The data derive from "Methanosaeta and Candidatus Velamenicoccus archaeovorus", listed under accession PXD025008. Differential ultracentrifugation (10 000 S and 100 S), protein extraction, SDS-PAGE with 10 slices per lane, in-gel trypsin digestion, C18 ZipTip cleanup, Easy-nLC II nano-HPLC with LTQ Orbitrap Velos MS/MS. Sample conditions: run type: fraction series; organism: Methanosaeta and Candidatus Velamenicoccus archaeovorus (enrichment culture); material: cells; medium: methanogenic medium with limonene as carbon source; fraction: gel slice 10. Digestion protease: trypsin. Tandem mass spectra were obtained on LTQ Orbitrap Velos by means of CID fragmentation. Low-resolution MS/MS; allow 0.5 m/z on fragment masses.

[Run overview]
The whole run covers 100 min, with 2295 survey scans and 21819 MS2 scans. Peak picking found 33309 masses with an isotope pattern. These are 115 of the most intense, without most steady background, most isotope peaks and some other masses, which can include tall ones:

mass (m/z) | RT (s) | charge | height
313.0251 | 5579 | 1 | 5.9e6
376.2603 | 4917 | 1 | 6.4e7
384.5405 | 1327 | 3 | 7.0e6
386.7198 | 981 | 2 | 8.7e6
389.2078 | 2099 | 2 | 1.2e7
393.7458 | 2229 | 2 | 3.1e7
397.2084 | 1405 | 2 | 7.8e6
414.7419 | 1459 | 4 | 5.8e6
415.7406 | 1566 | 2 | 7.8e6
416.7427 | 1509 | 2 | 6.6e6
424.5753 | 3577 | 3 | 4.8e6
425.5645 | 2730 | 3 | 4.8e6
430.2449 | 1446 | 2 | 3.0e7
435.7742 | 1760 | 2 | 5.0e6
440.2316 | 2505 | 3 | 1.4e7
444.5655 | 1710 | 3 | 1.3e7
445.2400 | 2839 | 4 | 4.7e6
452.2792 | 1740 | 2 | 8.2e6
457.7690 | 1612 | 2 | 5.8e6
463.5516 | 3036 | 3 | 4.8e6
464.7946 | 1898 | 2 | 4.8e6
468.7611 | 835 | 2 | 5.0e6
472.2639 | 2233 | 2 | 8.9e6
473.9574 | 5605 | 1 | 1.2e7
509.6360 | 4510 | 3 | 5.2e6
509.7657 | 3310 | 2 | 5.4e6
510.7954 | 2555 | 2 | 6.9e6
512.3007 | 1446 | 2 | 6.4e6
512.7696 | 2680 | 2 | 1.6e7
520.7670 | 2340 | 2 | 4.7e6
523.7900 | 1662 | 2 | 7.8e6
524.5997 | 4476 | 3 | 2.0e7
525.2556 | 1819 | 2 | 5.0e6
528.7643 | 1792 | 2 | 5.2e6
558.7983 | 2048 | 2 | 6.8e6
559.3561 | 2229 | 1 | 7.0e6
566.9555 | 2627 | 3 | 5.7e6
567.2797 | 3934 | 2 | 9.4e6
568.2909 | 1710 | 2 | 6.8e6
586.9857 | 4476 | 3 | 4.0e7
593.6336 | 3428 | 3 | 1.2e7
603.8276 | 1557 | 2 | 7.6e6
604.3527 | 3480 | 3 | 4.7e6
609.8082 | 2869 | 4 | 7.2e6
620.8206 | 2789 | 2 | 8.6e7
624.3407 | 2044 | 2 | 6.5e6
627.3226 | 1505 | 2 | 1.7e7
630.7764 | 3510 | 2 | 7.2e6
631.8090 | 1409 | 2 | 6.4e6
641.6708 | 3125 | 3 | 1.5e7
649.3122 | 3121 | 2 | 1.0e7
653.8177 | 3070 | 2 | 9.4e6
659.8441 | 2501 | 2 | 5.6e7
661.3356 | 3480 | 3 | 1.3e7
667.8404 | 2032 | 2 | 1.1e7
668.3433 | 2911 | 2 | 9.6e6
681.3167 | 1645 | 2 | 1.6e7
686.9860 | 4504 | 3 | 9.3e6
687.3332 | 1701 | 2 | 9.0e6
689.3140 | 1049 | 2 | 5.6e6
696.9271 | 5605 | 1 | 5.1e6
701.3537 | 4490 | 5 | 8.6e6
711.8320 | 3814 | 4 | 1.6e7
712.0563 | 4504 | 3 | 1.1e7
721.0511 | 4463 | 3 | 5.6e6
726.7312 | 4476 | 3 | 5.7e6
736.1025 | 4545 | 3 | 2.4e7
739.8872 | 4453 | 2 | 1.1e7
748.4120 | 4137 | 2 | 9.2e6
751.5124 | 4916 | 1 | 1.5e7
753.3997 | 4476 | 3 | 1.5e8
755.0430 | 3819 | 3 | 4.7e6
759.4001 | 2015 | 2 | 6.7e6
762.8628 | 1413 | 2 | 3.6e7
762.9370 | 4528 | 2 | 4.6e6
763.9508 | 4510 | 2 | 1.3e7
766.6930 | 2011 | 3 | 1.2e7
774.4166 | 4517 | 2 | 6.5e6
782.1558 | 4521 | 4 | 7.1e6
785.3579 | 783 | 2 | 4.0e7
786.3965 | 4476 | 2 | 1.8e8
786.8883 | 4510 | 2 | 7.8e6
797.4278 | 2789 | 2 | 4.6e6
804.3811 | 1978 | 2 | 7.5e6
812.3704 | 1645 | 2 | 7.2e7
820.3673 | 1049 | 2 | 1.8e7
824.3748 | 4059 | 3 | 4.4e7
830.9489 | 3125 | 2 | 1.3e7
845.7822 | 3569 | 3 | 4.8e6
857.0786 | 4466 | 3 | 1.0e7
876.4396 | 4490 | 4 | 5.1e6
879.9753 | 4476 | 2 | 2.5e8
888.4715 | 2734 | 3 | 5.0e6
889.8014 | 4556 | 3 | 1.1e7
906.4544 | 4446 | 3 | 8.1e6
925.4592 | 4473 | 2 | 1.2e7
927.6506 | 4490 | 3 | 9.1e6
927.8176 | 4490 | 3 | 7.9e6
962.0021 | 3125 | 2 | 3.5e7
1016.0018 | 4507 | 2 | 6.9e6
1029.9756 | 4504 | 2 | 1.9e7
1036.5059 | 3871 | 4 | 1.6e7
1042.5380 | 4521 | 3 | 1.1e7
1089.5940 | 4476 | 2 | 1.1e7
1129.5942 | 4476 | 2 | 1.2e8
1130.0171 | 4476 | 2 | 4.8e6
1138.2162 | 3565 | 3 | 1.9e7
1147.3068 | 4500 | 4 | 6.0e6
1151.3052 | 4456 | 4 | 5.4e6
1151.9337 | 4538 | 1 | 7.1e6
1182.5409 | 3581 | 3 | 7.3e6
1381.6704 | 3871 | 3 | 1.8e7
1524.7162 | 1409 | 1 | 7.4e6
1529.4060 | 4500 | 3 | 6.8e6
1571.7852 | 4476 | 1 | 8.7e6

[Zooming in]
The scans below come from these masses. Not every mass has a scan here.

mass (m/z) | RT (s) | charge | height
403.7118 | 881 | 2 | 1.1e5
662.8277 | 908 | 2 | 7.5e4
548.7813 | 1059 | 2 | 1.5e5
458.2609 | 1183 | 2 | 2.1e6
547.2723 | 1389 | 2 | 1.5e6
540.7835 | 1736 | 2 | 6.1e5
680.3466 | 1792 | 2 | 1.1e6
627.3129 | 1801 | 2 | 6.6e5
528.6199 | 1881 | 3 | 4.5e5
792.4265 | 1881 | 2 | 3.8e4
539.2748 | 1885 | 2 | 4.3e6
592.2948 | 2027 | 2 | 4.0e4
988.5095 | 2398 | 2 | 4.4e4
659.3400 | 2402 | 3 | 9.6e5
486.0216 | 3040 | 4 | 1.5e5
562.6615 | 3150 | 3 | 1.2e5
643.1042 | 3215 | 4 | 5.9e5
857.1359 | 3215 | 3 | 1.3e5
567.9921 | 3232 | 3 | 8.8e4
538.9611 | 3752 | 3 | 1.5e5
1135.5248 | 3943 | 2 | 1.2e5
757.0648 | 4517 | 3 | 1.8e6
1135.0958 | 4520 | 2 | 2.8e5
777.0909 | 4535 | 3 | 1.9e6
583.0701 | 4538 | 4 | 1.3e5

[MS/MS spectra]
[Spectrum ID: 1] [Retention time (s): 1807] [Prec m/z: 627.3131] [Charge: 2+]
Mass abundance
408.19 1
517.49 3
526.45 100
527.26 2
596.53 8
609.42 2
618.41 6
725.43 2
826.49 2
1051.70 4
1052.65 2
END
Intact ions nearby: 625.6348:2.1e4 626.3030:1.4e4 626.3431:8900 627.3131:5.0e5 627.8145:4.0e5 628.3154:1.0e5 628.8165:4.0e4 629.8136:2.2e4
Fragment matches: 408.19 y4, 517.49 y11-H2O++, 526.45 y11++, 618.41 precursor-H2O++, 725.43 y7, 826.49 y8, 1051.70 y11, 1052.65 y11 13C
Sequences that fit: {"TTPGATGFIGM[Oxidation]GK": "probable"}

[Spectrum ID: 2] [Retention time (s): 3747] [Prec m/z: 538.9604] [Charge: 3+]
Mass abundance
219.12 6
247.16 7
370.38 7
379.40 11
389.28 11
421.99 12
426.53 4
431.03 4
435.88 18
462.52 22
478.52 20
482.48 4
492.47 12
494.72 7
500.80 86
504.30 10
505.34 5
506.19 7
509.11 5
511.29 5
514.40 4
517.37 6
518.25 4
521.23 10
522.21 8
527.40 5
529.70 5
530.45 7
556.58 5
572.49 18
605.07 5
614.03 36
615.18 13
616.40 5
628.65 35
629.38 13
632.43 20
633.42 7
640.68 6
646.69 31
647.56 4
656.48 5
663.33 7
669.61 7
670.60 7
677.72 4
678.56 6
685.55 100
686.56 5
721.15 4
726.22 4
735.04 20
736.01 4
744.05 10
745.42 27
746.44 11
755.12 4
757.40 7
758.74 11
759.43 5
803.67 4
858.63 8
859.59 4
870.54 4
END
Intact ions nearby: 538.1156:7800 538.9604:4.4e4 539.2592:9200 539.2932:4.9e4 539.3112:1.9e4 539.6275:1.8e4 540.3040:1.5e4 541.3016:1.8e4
Fragment matches: 379.40 b6++, 389.28 y3, 435.88 b7++, 462.52 y11+++, 492.47 b8++, 500.80 y12+++, 504.30 y4, 505.34 y4 13C, 614.03 b10++, 632.43 y5, 633.42 y5 13C, 670.60 b11++, 735.04 b12++, 745.42 y6, 746.44 y6 13C, 757.40 b6, 858.63 y7, 859.59 y7 13C, 870.54 b7
Sequences that fit: {"DDRLKEILQDIEK": "confident"}

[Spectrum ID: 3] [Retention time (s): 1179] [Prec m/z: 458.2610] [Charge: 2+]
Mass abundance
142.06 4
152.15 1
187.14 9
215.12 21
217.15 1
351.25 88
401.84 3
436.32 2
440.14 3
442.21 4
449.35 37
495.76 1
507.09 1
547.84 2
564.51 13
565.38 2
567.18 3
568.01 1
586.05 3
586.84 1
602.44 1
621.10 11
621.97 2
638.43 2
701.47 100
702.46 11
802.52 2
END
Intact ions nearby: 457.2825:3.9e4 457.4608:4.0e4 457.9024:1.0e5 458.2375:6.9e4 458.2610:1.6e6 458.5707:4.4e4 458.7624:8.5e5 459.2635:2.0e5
Fragment matches: 187.14 a2, 215.12 b2, 351.25 y6++, 401.84 y7++, 440.14 b4, 449.35 precursor-H2O++, 701.47 y6, 702.46 y6 13C
Sequences that fit: {"ITPQEISK": "likely"}

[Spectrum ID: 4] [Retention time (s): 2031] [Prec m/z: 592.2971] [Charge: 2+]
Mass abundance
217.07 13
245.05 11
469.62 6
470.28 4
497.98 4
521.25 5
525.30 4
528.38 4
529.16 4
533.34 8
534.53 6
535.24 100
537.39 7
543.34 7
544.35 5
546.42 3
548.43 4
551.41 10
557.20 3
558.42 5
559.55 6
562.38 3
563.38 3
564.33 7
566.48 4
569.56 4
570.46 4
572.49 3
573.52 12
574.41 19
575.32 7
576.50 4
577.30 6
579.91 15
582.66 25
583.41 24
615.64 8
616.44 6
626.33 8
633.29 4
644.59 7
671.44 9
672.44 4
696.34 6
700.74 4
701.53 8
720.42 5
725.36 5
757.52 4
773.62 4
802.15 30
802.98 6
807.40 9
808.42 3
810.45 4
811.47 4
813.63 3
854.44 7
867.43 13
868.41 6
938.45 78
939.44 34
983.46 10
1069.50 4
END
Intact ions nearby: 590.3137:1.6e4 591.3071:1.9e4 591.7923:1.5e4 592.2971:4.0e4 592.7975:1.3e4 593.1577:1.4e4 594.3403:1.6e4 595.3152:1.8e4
Fragment matches: 217.07 a2, 245.05 b2, 533.34 y5, 535.24 y10++, 582.66 precursor-H2O++, 633.29 b6-NH3, 696.34 y6, 720.42 b7-NH3, 810.45 y7, 867.43 y8, 868.41 y8 13C, 938.45 y9, 939.44 y9 13C, 1069.50 y10
Sequences that fit: {"IMAGNYSDLAK via the M+1 peak": "confident"}

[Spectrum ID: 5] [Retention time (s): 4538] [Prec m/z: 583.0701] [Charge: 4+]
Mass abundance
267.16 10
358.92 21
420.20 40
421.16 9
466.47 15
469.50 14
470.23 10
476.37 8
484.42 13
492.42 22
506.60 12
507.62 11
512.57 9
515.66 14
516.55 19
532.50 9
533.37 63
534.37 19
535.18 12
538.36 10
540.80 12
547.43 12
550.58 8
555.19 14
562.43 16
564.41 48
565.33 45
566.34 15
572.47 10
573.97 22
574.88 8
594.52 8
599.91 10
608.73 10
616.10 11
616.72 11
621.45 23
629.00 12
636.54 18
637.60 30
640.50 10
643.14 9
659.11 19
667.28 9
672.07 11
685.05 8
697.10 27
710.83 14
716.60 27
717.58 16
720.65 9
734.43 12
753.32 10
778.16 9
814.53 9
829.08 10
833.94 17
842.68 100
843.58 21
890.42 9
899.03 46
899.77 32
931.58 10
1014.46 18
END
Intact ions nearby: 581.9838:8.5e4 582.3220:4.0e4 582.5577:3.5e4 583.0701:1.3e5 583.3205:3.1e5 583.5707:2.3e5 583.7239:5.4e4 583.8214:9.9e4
Fragment matches: 420.20 y3, 421.16 y3 13C, 484.42 b5, 533.37 y4, 534.37 y4 13C, 640.50 y10++, 697.10 y11++, 720.65 b13++ or y18+++, 753.32 y12++, 778.16 b14++, 842.68 b15++, 890.42 y7, 899.03 b16++
Sequences that fit: {"IGISLPENLLNKFDEIIMNR": "confident"}

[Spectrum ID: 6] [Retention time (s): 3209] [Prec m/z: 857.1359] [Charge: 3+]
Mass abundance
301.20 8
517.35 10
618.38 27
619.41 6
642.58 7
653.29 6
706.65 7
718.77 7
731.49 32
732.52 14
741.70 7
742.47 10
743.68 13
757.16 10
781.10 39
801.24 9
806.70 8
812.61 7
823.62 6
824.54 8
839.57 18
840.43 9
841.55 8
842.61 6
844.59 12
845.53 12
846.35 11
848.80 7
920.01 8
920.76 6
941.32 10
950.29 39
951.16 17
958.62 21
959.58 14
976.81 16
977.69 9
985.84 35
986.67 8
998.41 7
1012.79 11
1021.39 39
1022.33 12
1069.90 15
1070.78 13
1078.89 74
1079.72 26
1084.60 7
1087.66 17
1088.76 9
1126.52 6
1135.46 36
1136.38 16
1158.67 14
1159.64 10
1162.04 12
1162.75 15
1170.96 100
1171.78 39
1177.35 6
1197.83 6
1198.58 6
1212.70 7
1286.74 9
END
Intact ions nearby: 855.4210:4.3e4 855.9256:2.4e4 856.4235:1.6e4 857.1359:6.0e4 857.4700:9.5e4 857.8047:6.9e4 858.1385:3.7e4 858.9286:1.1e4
Fragment matches: 301.20 b3, 517.35 y4, 618.38 y5, 619.41 y5 13C, 642.58 b13++, 653.29 b7-H2O, 706.65 b14++, 731.49 y6, 732.52 y6 13C, 743.68 y13++, 757.16 y21+++, 781.10 y22+++, 801.24 y14++, 806.70 b16++, 824.54 b9-NH3, 844.59 y7, 920.01 b18++, 950.29 y17++, 958.62 y8, 959.58 y8 13C, 976.81 b19++ or y18-H2O++, 985.84 y18++, 1021.39 y19++, 1078.89 y20++, 1084.60 b11, 1087.66 y9, 1088.76 y9 13C, 1135.46 y21++, 1158.67 y10, 1159.64 y10 13C, 1170.96 y22++, 1212.70 b12, 1286.74 y11
Sequences that fit: {"TQAIDAAGIKDKAQAENLLTQTLR": "confident"}

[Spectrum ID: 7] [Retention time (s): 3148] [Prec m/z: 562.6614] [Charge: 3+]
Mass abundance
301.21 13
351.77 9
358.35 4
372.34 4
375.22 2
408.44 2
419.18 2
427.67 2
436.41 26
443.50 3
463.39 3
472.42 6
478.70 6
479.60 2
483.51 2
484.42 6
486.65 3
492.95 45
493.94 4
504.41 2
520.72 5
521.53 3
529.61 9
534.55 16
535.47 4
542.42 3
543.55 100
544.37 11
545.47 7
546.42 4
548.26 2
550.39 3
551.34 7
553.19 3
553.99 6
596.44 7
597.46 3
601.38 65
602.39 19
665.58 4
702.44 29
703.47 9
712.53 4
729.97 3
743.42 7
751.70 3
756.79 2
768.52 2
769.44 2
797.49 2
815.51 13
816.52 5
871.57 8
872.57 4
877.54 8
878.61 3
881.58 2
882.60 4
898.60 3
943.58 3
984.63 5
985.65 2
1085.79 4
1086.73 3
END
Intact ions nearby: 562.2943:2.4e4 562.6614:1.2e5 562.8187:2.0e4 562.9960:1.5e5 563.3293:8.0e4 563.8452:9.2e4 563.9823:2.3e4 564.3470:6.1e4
Fragment matches: 301.21 y5++, 351.77 y6++, 375.22 y3, 408.44 y7++, 436.41 b7++, 472.42 y8++, 492.95 b8++, 504.41 y4, 529.61 y13+++, 534.55 b9-H2O++, 543.55 b9++, 596.44 b5, 597.46 b5 13C, 601.38 y5, 702.44 y6, 703.47 y6 13C, 743.42 b6, 815.51 y7, 816.52 y7 13C, 871.57 b7, 872.57 b7 13C, 943.58 y8, 984.63 b8, 985.65 b8 13C, 1085.79 b9, 1086.73 b9 13C
Sequences that fit: {"VRVQIFQITPESIR": "confident"}

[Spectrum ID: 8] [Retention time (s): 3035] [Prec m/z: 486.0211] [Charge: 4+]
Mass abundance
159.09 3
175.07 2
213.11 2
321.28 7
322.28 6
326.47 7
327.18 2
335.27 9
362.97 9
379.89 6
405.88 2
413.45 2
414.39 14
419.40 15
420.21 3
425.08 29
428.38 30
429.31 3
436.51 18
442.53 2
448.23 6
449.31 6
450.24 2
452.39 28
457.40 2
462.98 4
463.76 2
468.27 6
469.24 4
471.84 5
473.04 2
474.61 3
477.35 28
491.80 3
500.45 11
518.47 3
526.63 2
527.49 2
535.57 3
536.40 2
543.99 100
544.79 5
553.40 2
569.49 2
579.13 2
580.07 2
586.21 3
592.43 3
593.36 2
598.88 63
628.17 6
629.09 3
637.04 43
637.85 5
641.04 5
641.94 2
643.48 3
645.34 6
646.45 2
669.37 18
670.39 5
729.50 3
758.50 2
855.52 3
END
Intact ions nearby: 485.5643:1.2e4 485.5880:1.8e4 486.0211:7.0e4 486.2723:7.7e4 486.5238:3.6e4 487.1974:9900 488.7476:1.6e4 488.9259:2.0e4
Fragment matches: 159.09 W immonium, 175.07 y1, 335.27 b6++, 362.97 y9+++, 425.08 y10+++, 428.38 b7++, 436.51 y7++, 471.84 b8++, 500.45 y8++, 543.99 y9++, 592.43 b10++, 637.04 y10++, 643.48 y5, 669.37 b6, 670.39 b6 13C, 729.50 y12++, 758.50 y6, 855.52 b7
Sequences that fit: {"IRVDNAWSQIDVQLKR": "confident"}

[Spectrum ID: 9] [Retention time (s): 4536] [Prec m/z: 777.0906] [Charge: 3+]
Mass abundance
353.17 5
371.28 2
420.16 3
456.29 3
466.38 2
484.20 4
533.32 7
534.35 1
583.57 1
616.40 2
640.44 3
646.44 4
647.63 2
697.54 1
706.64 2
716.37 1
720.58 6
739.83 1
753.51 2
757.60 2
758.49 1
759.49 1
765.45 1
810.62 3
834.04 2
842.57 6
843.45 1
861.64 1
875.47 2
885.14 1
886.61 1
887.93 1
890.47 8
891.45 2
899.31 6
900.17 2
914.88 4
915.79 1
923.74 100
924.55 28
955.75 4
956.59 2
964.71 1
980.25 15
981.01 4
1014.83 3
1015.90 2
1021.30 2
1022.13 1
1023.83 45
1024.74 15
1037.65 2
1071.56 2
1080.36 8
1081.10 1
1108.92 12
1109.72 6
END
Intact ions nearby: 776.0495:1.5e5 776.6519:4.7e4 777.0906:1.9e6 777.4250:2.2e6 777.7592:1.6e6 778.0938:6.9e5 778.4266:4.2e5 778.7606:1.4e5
Same neutral mass as scan 5, at another charge and at about the same time. The peaks in common include scan 5's b5, b15++, b16++, y3, y4, y7 and y10++.
Fragment matches: 353.17 b4-H2O, 371.28 b4, 420.16 y3, 466.38 b5-H2O, 484.20 b5, 533.32 y4, 534.35 y4 13C, 640.44 y10++, 646.44 y5, 647.63 y5 13C, 810.62 y13++, 842.57 b15++, 890.47 y7, 891.45 y7 13C, 899.31 b16++, 923.74 y15++, 955.75 b17++, 980.25 y16++, 1023.83 y17++, 1080.36 y18++, 1108.92 y19++
Sequences that fit: {"IGISLPENLLNKFDEIIMNR": "confident"}

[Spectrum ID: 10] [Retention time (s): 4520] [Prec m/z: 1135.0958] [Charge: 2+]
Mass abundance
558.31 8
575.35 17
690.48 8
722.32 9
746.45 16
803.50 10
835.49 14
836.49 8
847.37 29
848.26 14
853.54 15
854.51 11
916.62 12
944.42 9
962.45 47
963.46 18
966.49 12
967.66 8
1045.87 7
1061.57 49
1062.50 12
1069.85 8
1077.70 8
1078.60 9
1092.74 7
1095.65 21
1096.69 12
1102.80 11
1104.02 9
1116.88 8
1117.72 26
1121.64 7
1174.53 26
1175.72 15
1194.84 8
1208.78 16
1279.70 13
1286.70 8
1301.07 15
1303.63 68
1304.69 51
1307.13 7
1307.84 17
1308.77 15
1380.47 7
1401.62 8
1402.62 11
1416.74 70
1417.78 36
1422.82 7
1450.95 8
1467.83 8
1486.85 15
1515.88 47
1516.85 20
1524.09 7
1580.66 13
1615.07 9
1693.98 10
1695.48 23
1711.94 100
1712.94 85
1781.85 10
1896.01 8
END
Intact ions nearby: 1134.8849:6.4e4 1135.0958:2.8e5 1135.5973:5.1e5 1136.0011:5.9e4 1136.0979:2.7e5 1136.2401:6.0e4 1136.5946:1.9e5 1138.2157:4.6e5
Fragment matches: 558.31 b5, 746.45 y6, 835.49 b8-H2O, 847.37 y7, 848.26 y7 13C, 853.54 b8, 854.51 b8 13C, 944.42 y8-H2O, 962.45 y8, 963.46 y8 13C, 966.49 b9, 967.66 b9 13C, 1061.57 y9, 1062.50 y9 13C, 1077.70 b10-H2O, 1078.60 y19++ or b10-NH3, 1095.65 b10, 1096.69 b10 13C, 1174.53 y10, 1175.72 y10 13C, 1208.78 b11, 1286.70 y11-NH3, 1303.63 y11, 1304.69 y11 13C, 1307.84 b12, 1308.77 b12 13C, 1416.74 y12, 1417.78 y12 13C, 1422.82 b13, 1515.88 y13, 1516.85 y13 13C, 1693.98 y15-H2O, 1711.94 y15, 1712.94 y15 13C, 1781.85 b16, 1896.01 b17
Sequences that fit: {"LSEDLPVVIEIVDTEENLNK": "confident"}

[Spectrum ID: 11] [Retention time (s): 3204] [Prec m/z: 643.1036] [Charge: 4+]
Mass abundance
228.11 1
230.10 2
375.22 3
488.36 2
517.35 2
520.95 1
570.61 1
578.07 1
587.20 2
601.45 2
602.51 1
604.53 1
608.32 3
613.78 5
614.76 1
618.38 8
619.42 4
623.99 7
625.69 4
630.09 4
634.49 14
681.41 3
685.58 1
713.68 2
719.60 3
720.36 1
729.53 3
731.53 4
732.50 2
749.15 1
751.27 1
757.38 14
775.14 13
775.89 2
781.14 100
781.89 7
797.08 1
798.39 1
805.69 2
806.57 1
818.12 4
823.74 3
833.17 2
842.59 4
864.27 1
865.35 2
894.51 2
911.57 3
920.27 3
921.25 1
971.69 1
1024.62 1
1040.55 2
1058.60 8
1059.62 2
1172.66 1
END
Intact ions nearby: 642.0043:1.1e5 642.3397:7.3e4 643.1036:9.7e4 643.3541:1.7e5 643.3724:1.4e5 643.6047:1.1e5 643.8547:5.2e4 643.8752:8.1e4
The same neutral mass as scan 6, at another charge and at about the same time. Recurring here: that scan's b18++, y5, y6, y21+++ and y22+++.
Fragment matches: 230.10 b2, 601.45 y5-NH3, 602.51 y5-NH3 13C, 613.78 b18+++, 618.38 y5, 619.42 y5 13C, 681.41 y19+++, 719.60 y20+++, 731.53 y6, 732.50 y6 13C, 757.38 y21+++, 775.14 y22-H2O+++ or y22-NH3+++, 781.14 y22+++, 920.27 b18++
Sequences that fit: {"TQAIDAAGIKDKAQAENLLTQTLR": "probable"}

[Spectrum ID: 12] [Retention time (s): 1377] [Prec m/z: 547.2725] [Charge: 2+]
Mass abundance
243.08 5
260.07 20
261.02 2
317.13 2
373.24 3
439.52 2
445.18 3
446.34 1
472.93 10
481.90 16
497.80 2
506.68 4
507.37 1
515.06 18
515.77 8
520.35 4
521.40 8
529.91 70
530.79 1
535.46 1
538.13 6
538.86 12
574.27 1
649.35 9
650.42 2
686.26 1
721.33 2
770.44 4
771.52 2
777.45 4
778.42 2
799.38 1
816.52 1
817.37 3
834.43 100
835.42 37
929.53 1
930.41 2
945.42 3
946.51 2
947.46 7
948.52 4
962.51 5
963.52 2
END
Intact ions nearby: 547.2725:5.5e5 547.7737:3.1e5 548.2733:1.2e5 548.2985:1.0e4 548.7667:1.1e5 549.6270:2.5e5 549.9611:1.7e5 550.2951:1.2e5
Fragment matches: 243.08 b2-NH3, 260.07 b2, 373.24 y3, 445.18 b4, 472.93 y8-H2O++, 481.90 y8++, 520.35 y4, 574.27 b5, 649.35 y5, 650.42 y5 13C, 777.45 y6, 778.42 y6 13C, 834.43 y7, 835.42 y7 13C, 945.42 y8-NH3, 946.51 y8-NH3 13C, 947.46 b8, 948.52 b8 13C, 962.51 y8, 963.52 y8 13C
Sequences that fit: {"MQGQEM[Oxidation]ILK": "confident"}

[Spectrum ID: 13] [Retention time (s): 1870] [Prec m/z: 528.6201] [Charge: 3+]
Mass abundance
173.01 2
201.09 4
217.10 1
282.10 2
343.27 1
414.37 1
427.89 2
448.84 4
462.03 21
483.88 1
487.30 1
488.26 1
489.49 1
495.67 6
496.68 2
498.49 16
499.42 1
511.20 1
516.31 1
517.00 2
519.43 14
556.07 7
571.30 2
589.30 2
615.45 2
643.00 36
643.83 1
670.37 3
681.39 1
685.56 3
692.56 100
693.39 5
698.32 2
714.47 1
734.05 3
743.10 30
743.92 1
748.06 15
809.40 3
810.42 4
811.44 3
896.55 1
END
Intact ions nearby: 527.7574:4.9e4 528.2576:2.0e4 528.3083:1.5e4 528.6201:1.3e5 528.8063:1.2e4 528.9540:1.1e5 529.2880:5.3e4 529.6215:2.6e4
Fragment matches: 173.01 a2, 282.10 b3-H2O, 448.84 y9++, 462.03 y13+++, 495.67 y14+++, 498.49 y10++, 589.30 b5, 643.00 y12++, 670.37 b6-H2O, 692.56 y13++, 734.05 y14-H2O++, 743.10 y14++
Sequences that fit: {"VTVC[Propionamide]DVPDKPGIAAK": "probable"}

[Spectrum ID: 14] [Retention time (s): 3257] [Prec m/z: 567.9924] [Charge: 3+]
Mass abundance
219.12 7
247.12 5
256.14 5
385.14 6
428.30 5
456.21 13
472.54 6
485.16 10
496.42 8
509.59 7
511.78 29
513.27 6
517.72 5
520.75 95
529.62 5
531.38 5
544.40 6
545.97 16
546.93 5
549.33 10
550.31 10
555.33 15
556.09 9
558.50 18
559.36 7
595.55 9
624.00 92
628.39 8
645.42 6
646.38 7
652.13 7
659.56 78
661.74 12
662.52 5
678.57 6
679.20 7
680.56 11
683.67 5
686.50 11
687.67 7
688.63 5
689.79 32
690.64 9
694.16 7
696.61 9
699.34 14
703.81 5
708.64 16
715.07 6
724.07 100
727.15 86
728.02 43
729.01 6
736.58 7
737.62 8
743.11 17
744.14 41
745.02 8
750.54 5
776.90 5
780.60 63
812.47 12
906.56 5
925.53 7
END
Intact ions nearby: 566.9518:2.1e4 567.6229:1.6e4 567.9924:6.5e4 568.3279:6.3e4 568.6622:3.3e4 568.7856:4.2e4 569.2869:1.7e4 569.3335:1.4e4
Fragment matches: 256.14 b3, 385.14 b4, 456.21 b5, 485.16 a6, 513.27 b6, 520.75 y15+++, 545.97 y10++, 555.33 y5, 595.55 y11++, 624.00 y12++, 659.56 y13++, 724.07 y14++, 727.15 b8, 728.02 b8 13C, 780.60 y15++
Sequences that fit: {"AAIEAGVDLVAHPGLIR": "confident"}

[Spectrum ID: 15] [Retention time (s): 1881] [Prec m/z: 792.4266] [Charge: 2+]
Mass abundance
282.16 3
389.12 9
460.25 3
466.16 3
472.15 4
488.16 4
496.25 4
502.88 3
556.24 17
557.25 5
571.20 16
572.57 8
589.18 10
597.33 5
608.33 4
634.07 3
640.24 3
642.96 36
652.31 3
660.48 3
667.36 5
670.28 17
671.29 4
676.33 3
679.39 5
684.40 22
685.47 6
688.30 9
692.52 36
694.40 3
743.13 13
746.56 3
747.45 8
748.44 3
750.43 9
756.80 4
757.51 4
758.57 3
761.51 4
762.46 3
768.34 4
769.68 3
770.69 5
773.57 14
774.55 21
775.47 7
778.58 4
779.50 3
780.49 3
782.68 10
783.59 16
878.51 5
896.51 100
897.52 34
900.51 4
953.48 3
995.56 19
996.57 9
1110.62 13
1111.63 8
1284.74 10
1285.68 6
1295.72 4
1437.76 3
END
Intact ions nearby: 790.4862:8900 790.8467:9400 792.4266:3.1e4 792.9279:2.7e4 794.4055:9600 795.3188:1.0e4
Same neutral mass as scan 13, in a different charge state and at about the same time. The peaks in common include that scan's b5, y12++, y13++ and y14++.
Fragment matches: 282.16 b3-H2O, 556.24 y6, 557.25 y6 13C, 571.20 b5-H2O, 589.18 b5, 642.96 y12++, 667.36 y7-NH3, 670.28 b6-H2O, 684.40 y7, 685.47 y7 13C, 688.30 b6, 692.52 y13++, 743.13 y14++, 768.34 b7-NH3, 783.59 precursor-H2O++, 878.51 y9-H2O, 896.51 y9, 897.52 y9 13C, 900.51 b8, 995.56 y10, 996.57 y10 13C, 1110.62 y11, 1111.63 y11 13C, 1284.74 y12, 1285.68 y12 13C, 1295.72 b12, 1437.76 b14
Sequences that fit: {"VTVC[Propionamide]DVPDKPGIAAK": "confident"}

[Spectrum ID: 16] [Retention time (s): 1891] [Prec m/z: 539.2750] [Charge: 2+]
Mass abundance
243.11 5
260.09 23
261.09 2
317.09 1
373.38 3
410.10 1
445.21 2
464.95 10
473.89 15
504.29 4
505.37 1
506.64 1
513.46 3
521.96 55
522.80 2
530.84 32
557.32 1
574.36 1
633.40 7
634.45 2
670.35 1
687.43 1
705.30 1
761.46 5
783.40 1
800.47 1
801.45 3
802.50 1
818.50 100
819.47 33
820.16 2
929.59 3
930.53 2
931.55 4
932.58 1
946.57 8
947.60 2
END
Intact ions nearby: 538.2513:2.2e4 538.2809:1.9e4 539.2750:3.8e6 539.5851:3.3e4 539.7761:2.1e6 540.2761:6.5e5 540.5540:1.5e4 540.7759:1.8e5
Compared with scan 12, this peptide measures about 16.00 Da lighter. Recurring here: scan 12's b2 and y3. Shifted by that mass: scan 12's b8 to 931.55, y4 to 504.29, y5 to 633.40, y6 to 761.46, y7 to 818.50.
Fragment matches: 243.11 b2-NH3, 260.09 b2, 373.38 y3, 464.95 y8-H2O++, 473.89 y8++, 504.29 y4, 505.37 y4 13C, 633.40 y5, 634.45 y5 13C, 761.46 y6, 818.50 y7, 819.47 y7 13C, 929.59 y8-NH3, 930.53 y8-NH3 13C, 931.55 b8, 932.58 b8 13C, 946.57 y8, 947.60 y8 13C
Sequences that fit: {"MQGQEMILK": "confident"}

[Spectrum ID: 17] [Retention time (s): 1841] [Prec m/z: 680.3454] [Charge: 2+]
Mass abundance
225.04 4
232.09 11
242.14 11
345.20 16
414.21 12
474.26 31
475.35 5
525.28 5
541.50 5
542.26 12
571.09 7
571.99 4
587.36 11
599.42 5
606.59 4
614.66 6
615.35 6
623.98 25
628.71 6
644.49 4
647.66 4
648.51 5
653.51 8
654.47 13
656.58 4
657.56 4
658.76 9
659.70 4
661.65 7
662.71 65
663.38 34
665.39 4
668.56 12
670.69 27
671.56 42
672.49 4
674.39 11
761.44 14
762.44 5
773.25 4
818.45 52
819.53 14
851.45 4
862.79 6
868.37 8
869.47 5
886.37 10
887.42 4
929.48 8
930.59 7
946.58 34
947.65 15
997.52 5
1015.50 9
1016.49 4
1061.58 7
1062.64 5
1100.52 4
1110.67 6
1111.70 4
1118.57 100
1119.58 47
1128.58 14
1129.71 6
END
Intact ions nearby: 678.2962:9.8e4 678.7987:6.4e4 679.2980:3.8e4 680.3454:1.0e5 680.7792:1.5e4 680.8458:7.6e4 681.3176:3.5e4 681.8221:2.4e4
Fragment matches: 225.04 b2-NH3, 232.09 y2, 242.14 b2, 345.20 y3, 414.21 b4, 474.26 y4, 475.35 y4 13C, 525.28 b5-NH3, 542.26 b5, 587.36 y5, 599.42 b6, 623.98 y12++, 671.56 precursor-H2O++, 674.39 y6, 761.44 y7, 762.44 y7 13C, 773.25 b8, 818.45 y8, 819.53 y8 13C, 868.37 b9-H2O, 886.37 b9, 887.42 b9 13C, 929.48 y9-NH3, 946.58 y9, 947.65 y9 13C, 997.52 b10-H2O, 1015.50 b10, 1016.49 b10 13C, 1061.58 y10, 1062.64 y10 13C, 1110.67 b11-H2O, 1111.70 b11-H2O 13C, 1118.57 y11, 1119.58 y11 13C, 1128.58 b11, 1129.71 b11 13C
Sequences that fit: {"LQGDQGSSIEIGR": "confident"}

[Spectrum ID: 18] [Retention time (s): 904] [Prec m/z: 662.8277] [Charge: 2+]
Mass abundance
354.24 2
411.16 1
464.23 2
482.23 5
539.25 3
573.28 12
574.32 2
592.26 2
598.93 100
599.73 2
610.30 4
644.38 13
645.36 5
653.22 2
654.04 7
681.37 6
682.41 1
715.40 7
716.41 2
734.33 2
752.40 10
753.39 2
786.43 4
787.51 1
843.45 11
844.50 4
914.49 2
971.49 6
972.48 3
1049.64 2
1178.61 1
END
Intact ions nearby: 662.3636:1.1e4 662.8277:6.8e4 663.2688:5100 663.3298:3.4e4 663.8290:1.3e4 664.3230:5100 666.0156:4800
Fragment matches: 354.24 b5, 464.23 b7-H2O, 482.23 b7, 539.25 b8, 573.28 y5, 574.32 y5 13C, 598.93 y14++, 610.30 b9, 644.38 y6, 645.36 y6 13C, 654.04 precursor-H2O++, 681.37 b10, 682.41 b10 13C, 715.40 y7, 716.41 y7 13C, 752.40 b11, 753.39 b11 13C, 786.43 y8, 787.51 y8 13C, 843.45 y9, 844.50 y9 13C, 914.49 y10, 971.49 y11, 972.48 y11 13C
Sequences that fit: {"GAPGAGAGAAAPAEEK": "confident"}

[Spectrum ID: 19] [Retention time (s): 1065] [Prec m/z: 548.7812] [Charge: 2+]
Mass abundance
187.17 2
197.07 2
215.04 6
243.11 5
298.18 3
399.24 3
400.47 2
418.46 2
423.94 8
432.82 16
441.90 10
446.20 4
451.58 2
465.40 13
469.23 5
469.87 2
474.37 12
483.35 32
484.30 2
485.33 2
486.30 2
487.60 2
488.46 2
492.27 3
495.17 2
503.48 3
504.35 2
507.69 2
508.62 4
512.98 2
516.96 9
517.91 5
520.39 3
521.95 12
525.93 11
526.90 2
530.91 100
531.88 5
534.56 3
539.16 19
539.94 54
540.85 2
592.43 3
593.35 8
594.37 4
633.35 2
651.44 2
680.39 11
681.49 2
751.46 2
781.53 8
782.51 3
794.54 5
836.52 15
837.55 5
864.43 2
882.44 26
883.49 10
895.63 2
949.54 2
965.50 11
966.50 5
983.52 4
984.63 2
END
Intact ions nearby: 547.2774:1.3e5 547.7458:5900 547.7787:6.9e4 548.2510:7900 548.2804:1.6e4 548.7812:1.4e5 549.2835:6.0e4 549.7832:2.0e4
Fragment matches: 187.17 a2, 215.04 b2, 243.11 y2-H2O, 298.18 b3-H2O, 399.24 b4-H2O, 432.82 y8-H2O++, 441.90 y8++, 446.20 y4, 483.35 b9++ or y9-H2O++, 486.30 b5-H2O, 492.27 y9++, 504.35 b5, 539.94 precursor-H2O++, 593.35 y5, 594.37 y5 13C, 633.35 b6-H2O, 651.44 b6, 680.39 y6, 681.49 y6 13C, 781.53 y7, 782.51 y7 13C, 836.52 b8, 837.55 b8 13C, 864.43 y8-H2O, 882.44 y8, 883.49 y8 13C, 965.50 b9, 983.52 y9, 984.63 y9 13C
Sequences that fit: {"LTTTSM[Oxidation]GKEL": "confident"}

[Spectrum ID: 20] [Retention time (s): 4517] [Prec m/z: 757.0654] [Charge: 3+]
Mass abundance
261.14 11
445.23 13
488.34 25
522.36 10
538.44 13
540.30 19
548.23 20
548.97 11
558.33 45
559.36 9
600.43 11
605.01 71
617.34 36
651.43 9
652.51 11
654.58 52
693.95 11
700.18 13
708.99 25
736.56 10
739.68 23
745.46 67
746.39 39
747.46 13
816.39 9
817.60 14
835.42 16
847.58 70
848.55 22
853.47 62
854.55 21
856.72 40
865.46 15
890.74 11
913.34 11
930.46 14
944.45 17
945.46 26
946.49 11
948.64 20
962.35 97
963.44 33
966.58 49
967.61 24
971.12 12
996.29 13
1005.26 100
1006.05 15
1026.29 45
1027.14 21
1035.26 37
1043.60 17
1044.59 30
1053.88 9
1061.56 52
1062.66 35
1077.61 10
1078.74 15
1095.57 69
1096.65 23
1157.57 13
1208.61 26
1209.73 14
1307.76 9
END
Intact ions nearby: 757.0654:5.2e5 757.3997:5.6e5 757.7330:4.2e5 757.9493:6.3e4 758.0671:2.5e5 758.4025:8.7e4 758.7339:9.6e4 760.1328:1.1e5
Same neutral mass as scan 10, at another charge and at about the same time. Shared peaks include that scan's b8, b9, b10, b11, b12, y6, y8 and y9.
Fragment matches: 261.14 y2, 445.23 b4, 488.34 y4, 540.30 b5-H2O, 548.23 b10++, 558.33 b5, 559.36 b5 13C, 605.01 b11++, 617.34 y5, 652.51 y11++, 654.58 b12++, 708.99 y12++, 746.39 y6, 747.46 y6 13C, 835.42 b8-H2O, 847.58 y7 or y15-H2O++, 853.47 b8, 854.55 b8 13C, 856.72 y15++, 913.34 y16++, 944.45 y8-H2O, 945.46 y8-NH3, 946.49 y8-NH3 13C, 948.64 b17++ or b9-H2O, 962.35 y8, 963.44 y8 13C, 966.58 b9, 967.61 b9 13C, 1005.26 b18++, 1035.26 y18++, 1061.56 y9, 1062.66 y9 13C, 1077.61 b10-H2O, 1078.74 y19++, 1095.57 b10, 1096.65 b10 13C, 1157.57 y10-NH3, 1208.61 b11, 1209.73 b11 13C, 1307.76 b12
Sequences that fit: {"LSEDLPVVIEIVDTEENLNK": "confident"}

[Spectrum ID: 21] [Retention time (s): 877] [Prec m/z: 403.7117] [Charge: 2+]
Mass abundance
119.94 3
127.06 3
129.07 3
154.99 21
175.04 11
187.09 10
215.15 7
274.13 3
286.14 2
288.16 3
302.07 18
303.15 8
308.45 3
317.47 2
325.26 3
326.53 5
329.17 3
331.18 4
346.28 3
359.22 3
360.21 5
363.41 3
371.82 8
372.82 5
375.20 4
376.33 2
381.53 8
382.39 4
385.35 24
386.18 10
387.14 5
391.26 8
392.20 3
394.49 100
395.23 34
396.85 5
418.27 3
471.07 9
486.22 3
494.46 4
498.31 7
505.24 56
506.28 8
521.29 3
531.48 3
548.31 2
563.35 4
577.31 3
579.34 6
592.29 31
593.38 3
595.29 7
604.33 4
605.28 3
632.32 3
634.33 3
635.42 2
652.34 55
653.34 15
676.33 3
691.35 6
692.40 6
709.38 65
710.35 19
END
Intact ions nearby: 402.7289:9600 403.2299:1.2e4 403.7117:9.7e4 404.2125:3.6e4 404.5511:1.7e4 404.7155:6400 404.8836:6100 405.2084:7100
Fragment matches: 127.06 a2, 154.99 b2, 175.04 y1, 274.13 a3, 286.14 y2-NH3, 302.07 b3, 303.15 y2, 375.20 a4, 394.49 precursor-H2O++, 486.22 b5-H2O, 505.24 y4, 506.28 y4 13C, 632.32 b6, 634.33 y5-H2O, 652.34 y5, 653.34 y5 13C, 691.35 y6-H2O, 709.38 y6, 710.35 y6 13C
Sequences that fit: {"PGFTTQR": "likely"}

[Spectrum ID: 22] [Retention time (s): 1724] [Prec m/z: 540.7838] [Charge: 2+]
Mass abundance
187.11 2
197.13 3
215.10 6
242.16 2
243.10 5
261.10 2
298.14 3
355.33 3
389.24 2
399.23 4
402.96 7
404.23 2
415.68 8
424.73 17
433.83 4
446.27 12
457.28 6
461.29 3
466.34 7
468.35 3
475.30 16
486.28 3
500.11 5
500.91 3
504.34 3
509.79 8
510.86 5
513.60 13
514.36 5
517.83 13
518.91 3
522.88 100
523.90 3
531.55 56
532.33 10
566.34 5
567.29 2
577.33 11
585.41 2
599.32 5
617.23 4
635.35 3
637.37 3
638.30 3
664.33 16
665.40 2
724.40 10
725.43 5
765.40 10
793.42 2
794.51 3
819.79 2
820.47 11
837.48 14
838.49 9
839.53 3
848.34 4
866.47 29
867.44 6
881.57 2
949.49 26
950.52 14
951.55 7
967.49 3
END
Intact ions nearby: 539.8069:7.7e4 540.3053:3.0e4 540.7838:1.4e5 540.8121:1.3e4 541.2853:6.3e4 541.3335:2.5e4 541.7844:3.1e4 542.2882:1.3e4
Against scan 19, the neutral mass is about 15.99 Da lighter. The peaks in common include that scan's b2, b5 and y4. Moved by the same mass: scan 19's b6 to 635.35, b8 to 820.47, b9 to 949.49, y5 to 577.33, y6 to 664.33.
Fragment matches: 187.11 a2, 197.13 b2-H2O, 215.10 b2, 261.10 y2, 298.14 b3-H2O, 399.23 b4-H2O, 424.73 y8-H2O++, 446.27 y4, 475.30 b9++ or y9-H2O++, 486.28 b5-H2O, 504.34 b5, 531.55 precursor-H2O++, 577.33 y5, 617.23 b6-H2O, 635.35 b6, 664.33 y6, 665.40 y6 13C, 765.40 y7, 820.47 b8, 848.34 y8-H2O, 866.47 y8, 867.44 y8 13C, 949.49 b9, 950.52 b9 13C, 967.49 y9
Sequences that fit: {"LTTTSMGKEL": "confident"}

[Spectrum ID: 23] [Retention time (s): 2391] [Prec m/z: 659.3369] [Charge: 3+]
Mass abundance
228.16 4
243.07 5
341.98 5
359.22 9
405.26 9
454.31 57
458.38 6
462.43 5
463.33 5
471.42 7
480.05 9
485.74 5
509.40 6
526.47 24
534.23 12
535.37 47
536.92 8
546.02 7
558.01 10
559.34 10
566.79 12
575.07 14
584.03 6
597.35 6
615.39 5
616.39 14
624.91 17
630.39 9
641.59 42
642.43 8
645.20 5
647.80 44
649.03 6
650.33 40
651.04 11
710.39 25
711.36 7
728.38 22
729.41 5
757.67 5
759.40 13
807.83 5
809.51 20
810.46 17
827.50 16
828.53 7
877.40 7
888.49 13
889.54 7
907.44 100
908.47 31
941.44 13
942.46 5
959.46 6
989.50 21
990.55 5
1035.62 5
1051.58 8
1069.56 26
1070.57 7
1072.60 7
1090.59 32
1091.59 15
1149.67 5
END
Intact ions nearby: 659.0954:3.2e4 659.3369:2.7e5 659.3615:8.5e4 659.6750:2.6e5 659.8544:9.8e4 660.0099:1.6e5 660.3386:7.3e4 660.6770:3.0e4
Fragment matches: 454.31 y8++, 471.42 b8++, 526.47 b9-H2O++, 534.23 y5, 535.37 b9++, 575.07 b10-H2O++ or y10++, 584.03 b10++, 597.35 b5-H2O, 615.39 b5, 624.91 y11++, 710.39 b6-H2O, 728.38 b6, 729.41 b6 13C, 809.51 b7-H2O, 827.50 b7, 828.53 b7 13C, 907.44 y8, 908.47 y8 13C, 941.44 b8, 942.46 b8 13C, 1035.62 y9, 1051.58 b9-H2O, 1069.56 b9, 1070.57 b9 13C
Sequences that fit: {"ETDRIIVNQPFEATNTK": "probable"}

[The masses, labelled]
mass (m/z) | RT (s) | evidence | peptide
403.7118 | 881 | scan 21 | PGFTTQR (uncertain)
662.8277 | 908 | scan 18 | GAPGAGAGAAAPAEEK
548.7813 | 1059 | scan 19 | LTTTSM[Oxidation]GKEL
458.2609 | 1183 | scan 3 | ITPQEISK (uncertain)
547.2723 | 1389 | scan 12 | MQGQEM[Oxidation]ILK
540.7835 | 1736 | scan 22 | LTTTSMGKEL
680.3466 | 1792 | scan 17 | LQGDQGSSIEIGR
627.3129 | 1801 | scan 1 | TTPGATGFIGM[Oxidation]GK
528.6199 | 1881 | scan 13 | VTVC[Propionamide]DVPDKPGIAAK
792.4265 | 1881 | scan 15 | VTVC[Propionamide]DVPDKPGIAAK
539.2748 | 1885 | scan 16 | MQGQEMILK
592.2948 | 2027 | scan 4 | IMAGNYSDLAK via the M+1 peak
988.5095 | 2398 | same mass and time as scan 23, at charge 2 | ETDRIIVNQPFEATNTK
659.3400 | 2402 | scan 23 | ETDRIIVNQPFEATNTK
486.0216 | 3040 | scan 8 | IRVDNAWSQIDVQLKR
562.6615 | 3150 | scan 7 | VRVQIFQITPESIR
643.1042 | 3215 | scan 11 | TQAIDAAGIKDKAQAENLLTQTLR
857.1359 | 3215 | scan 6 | TQAIDAAGIKDKAQAENLLTQTLR
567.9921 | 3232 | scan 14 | AAIEAGVDLVAHPGLIR
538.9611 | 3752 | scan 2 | DDRLKEILQDIEK
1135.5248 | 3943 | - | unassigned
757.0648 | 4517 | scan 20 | LSEDLPVVIEIVDTEENLNK
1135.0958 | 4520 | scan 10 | LSEDLPVVIEIVDTEENLNK
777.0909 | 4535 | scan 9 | IGISLPENLLNKFDEIIMNR
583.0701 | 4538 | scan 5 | IGISLPENLLNKFDEIIMNR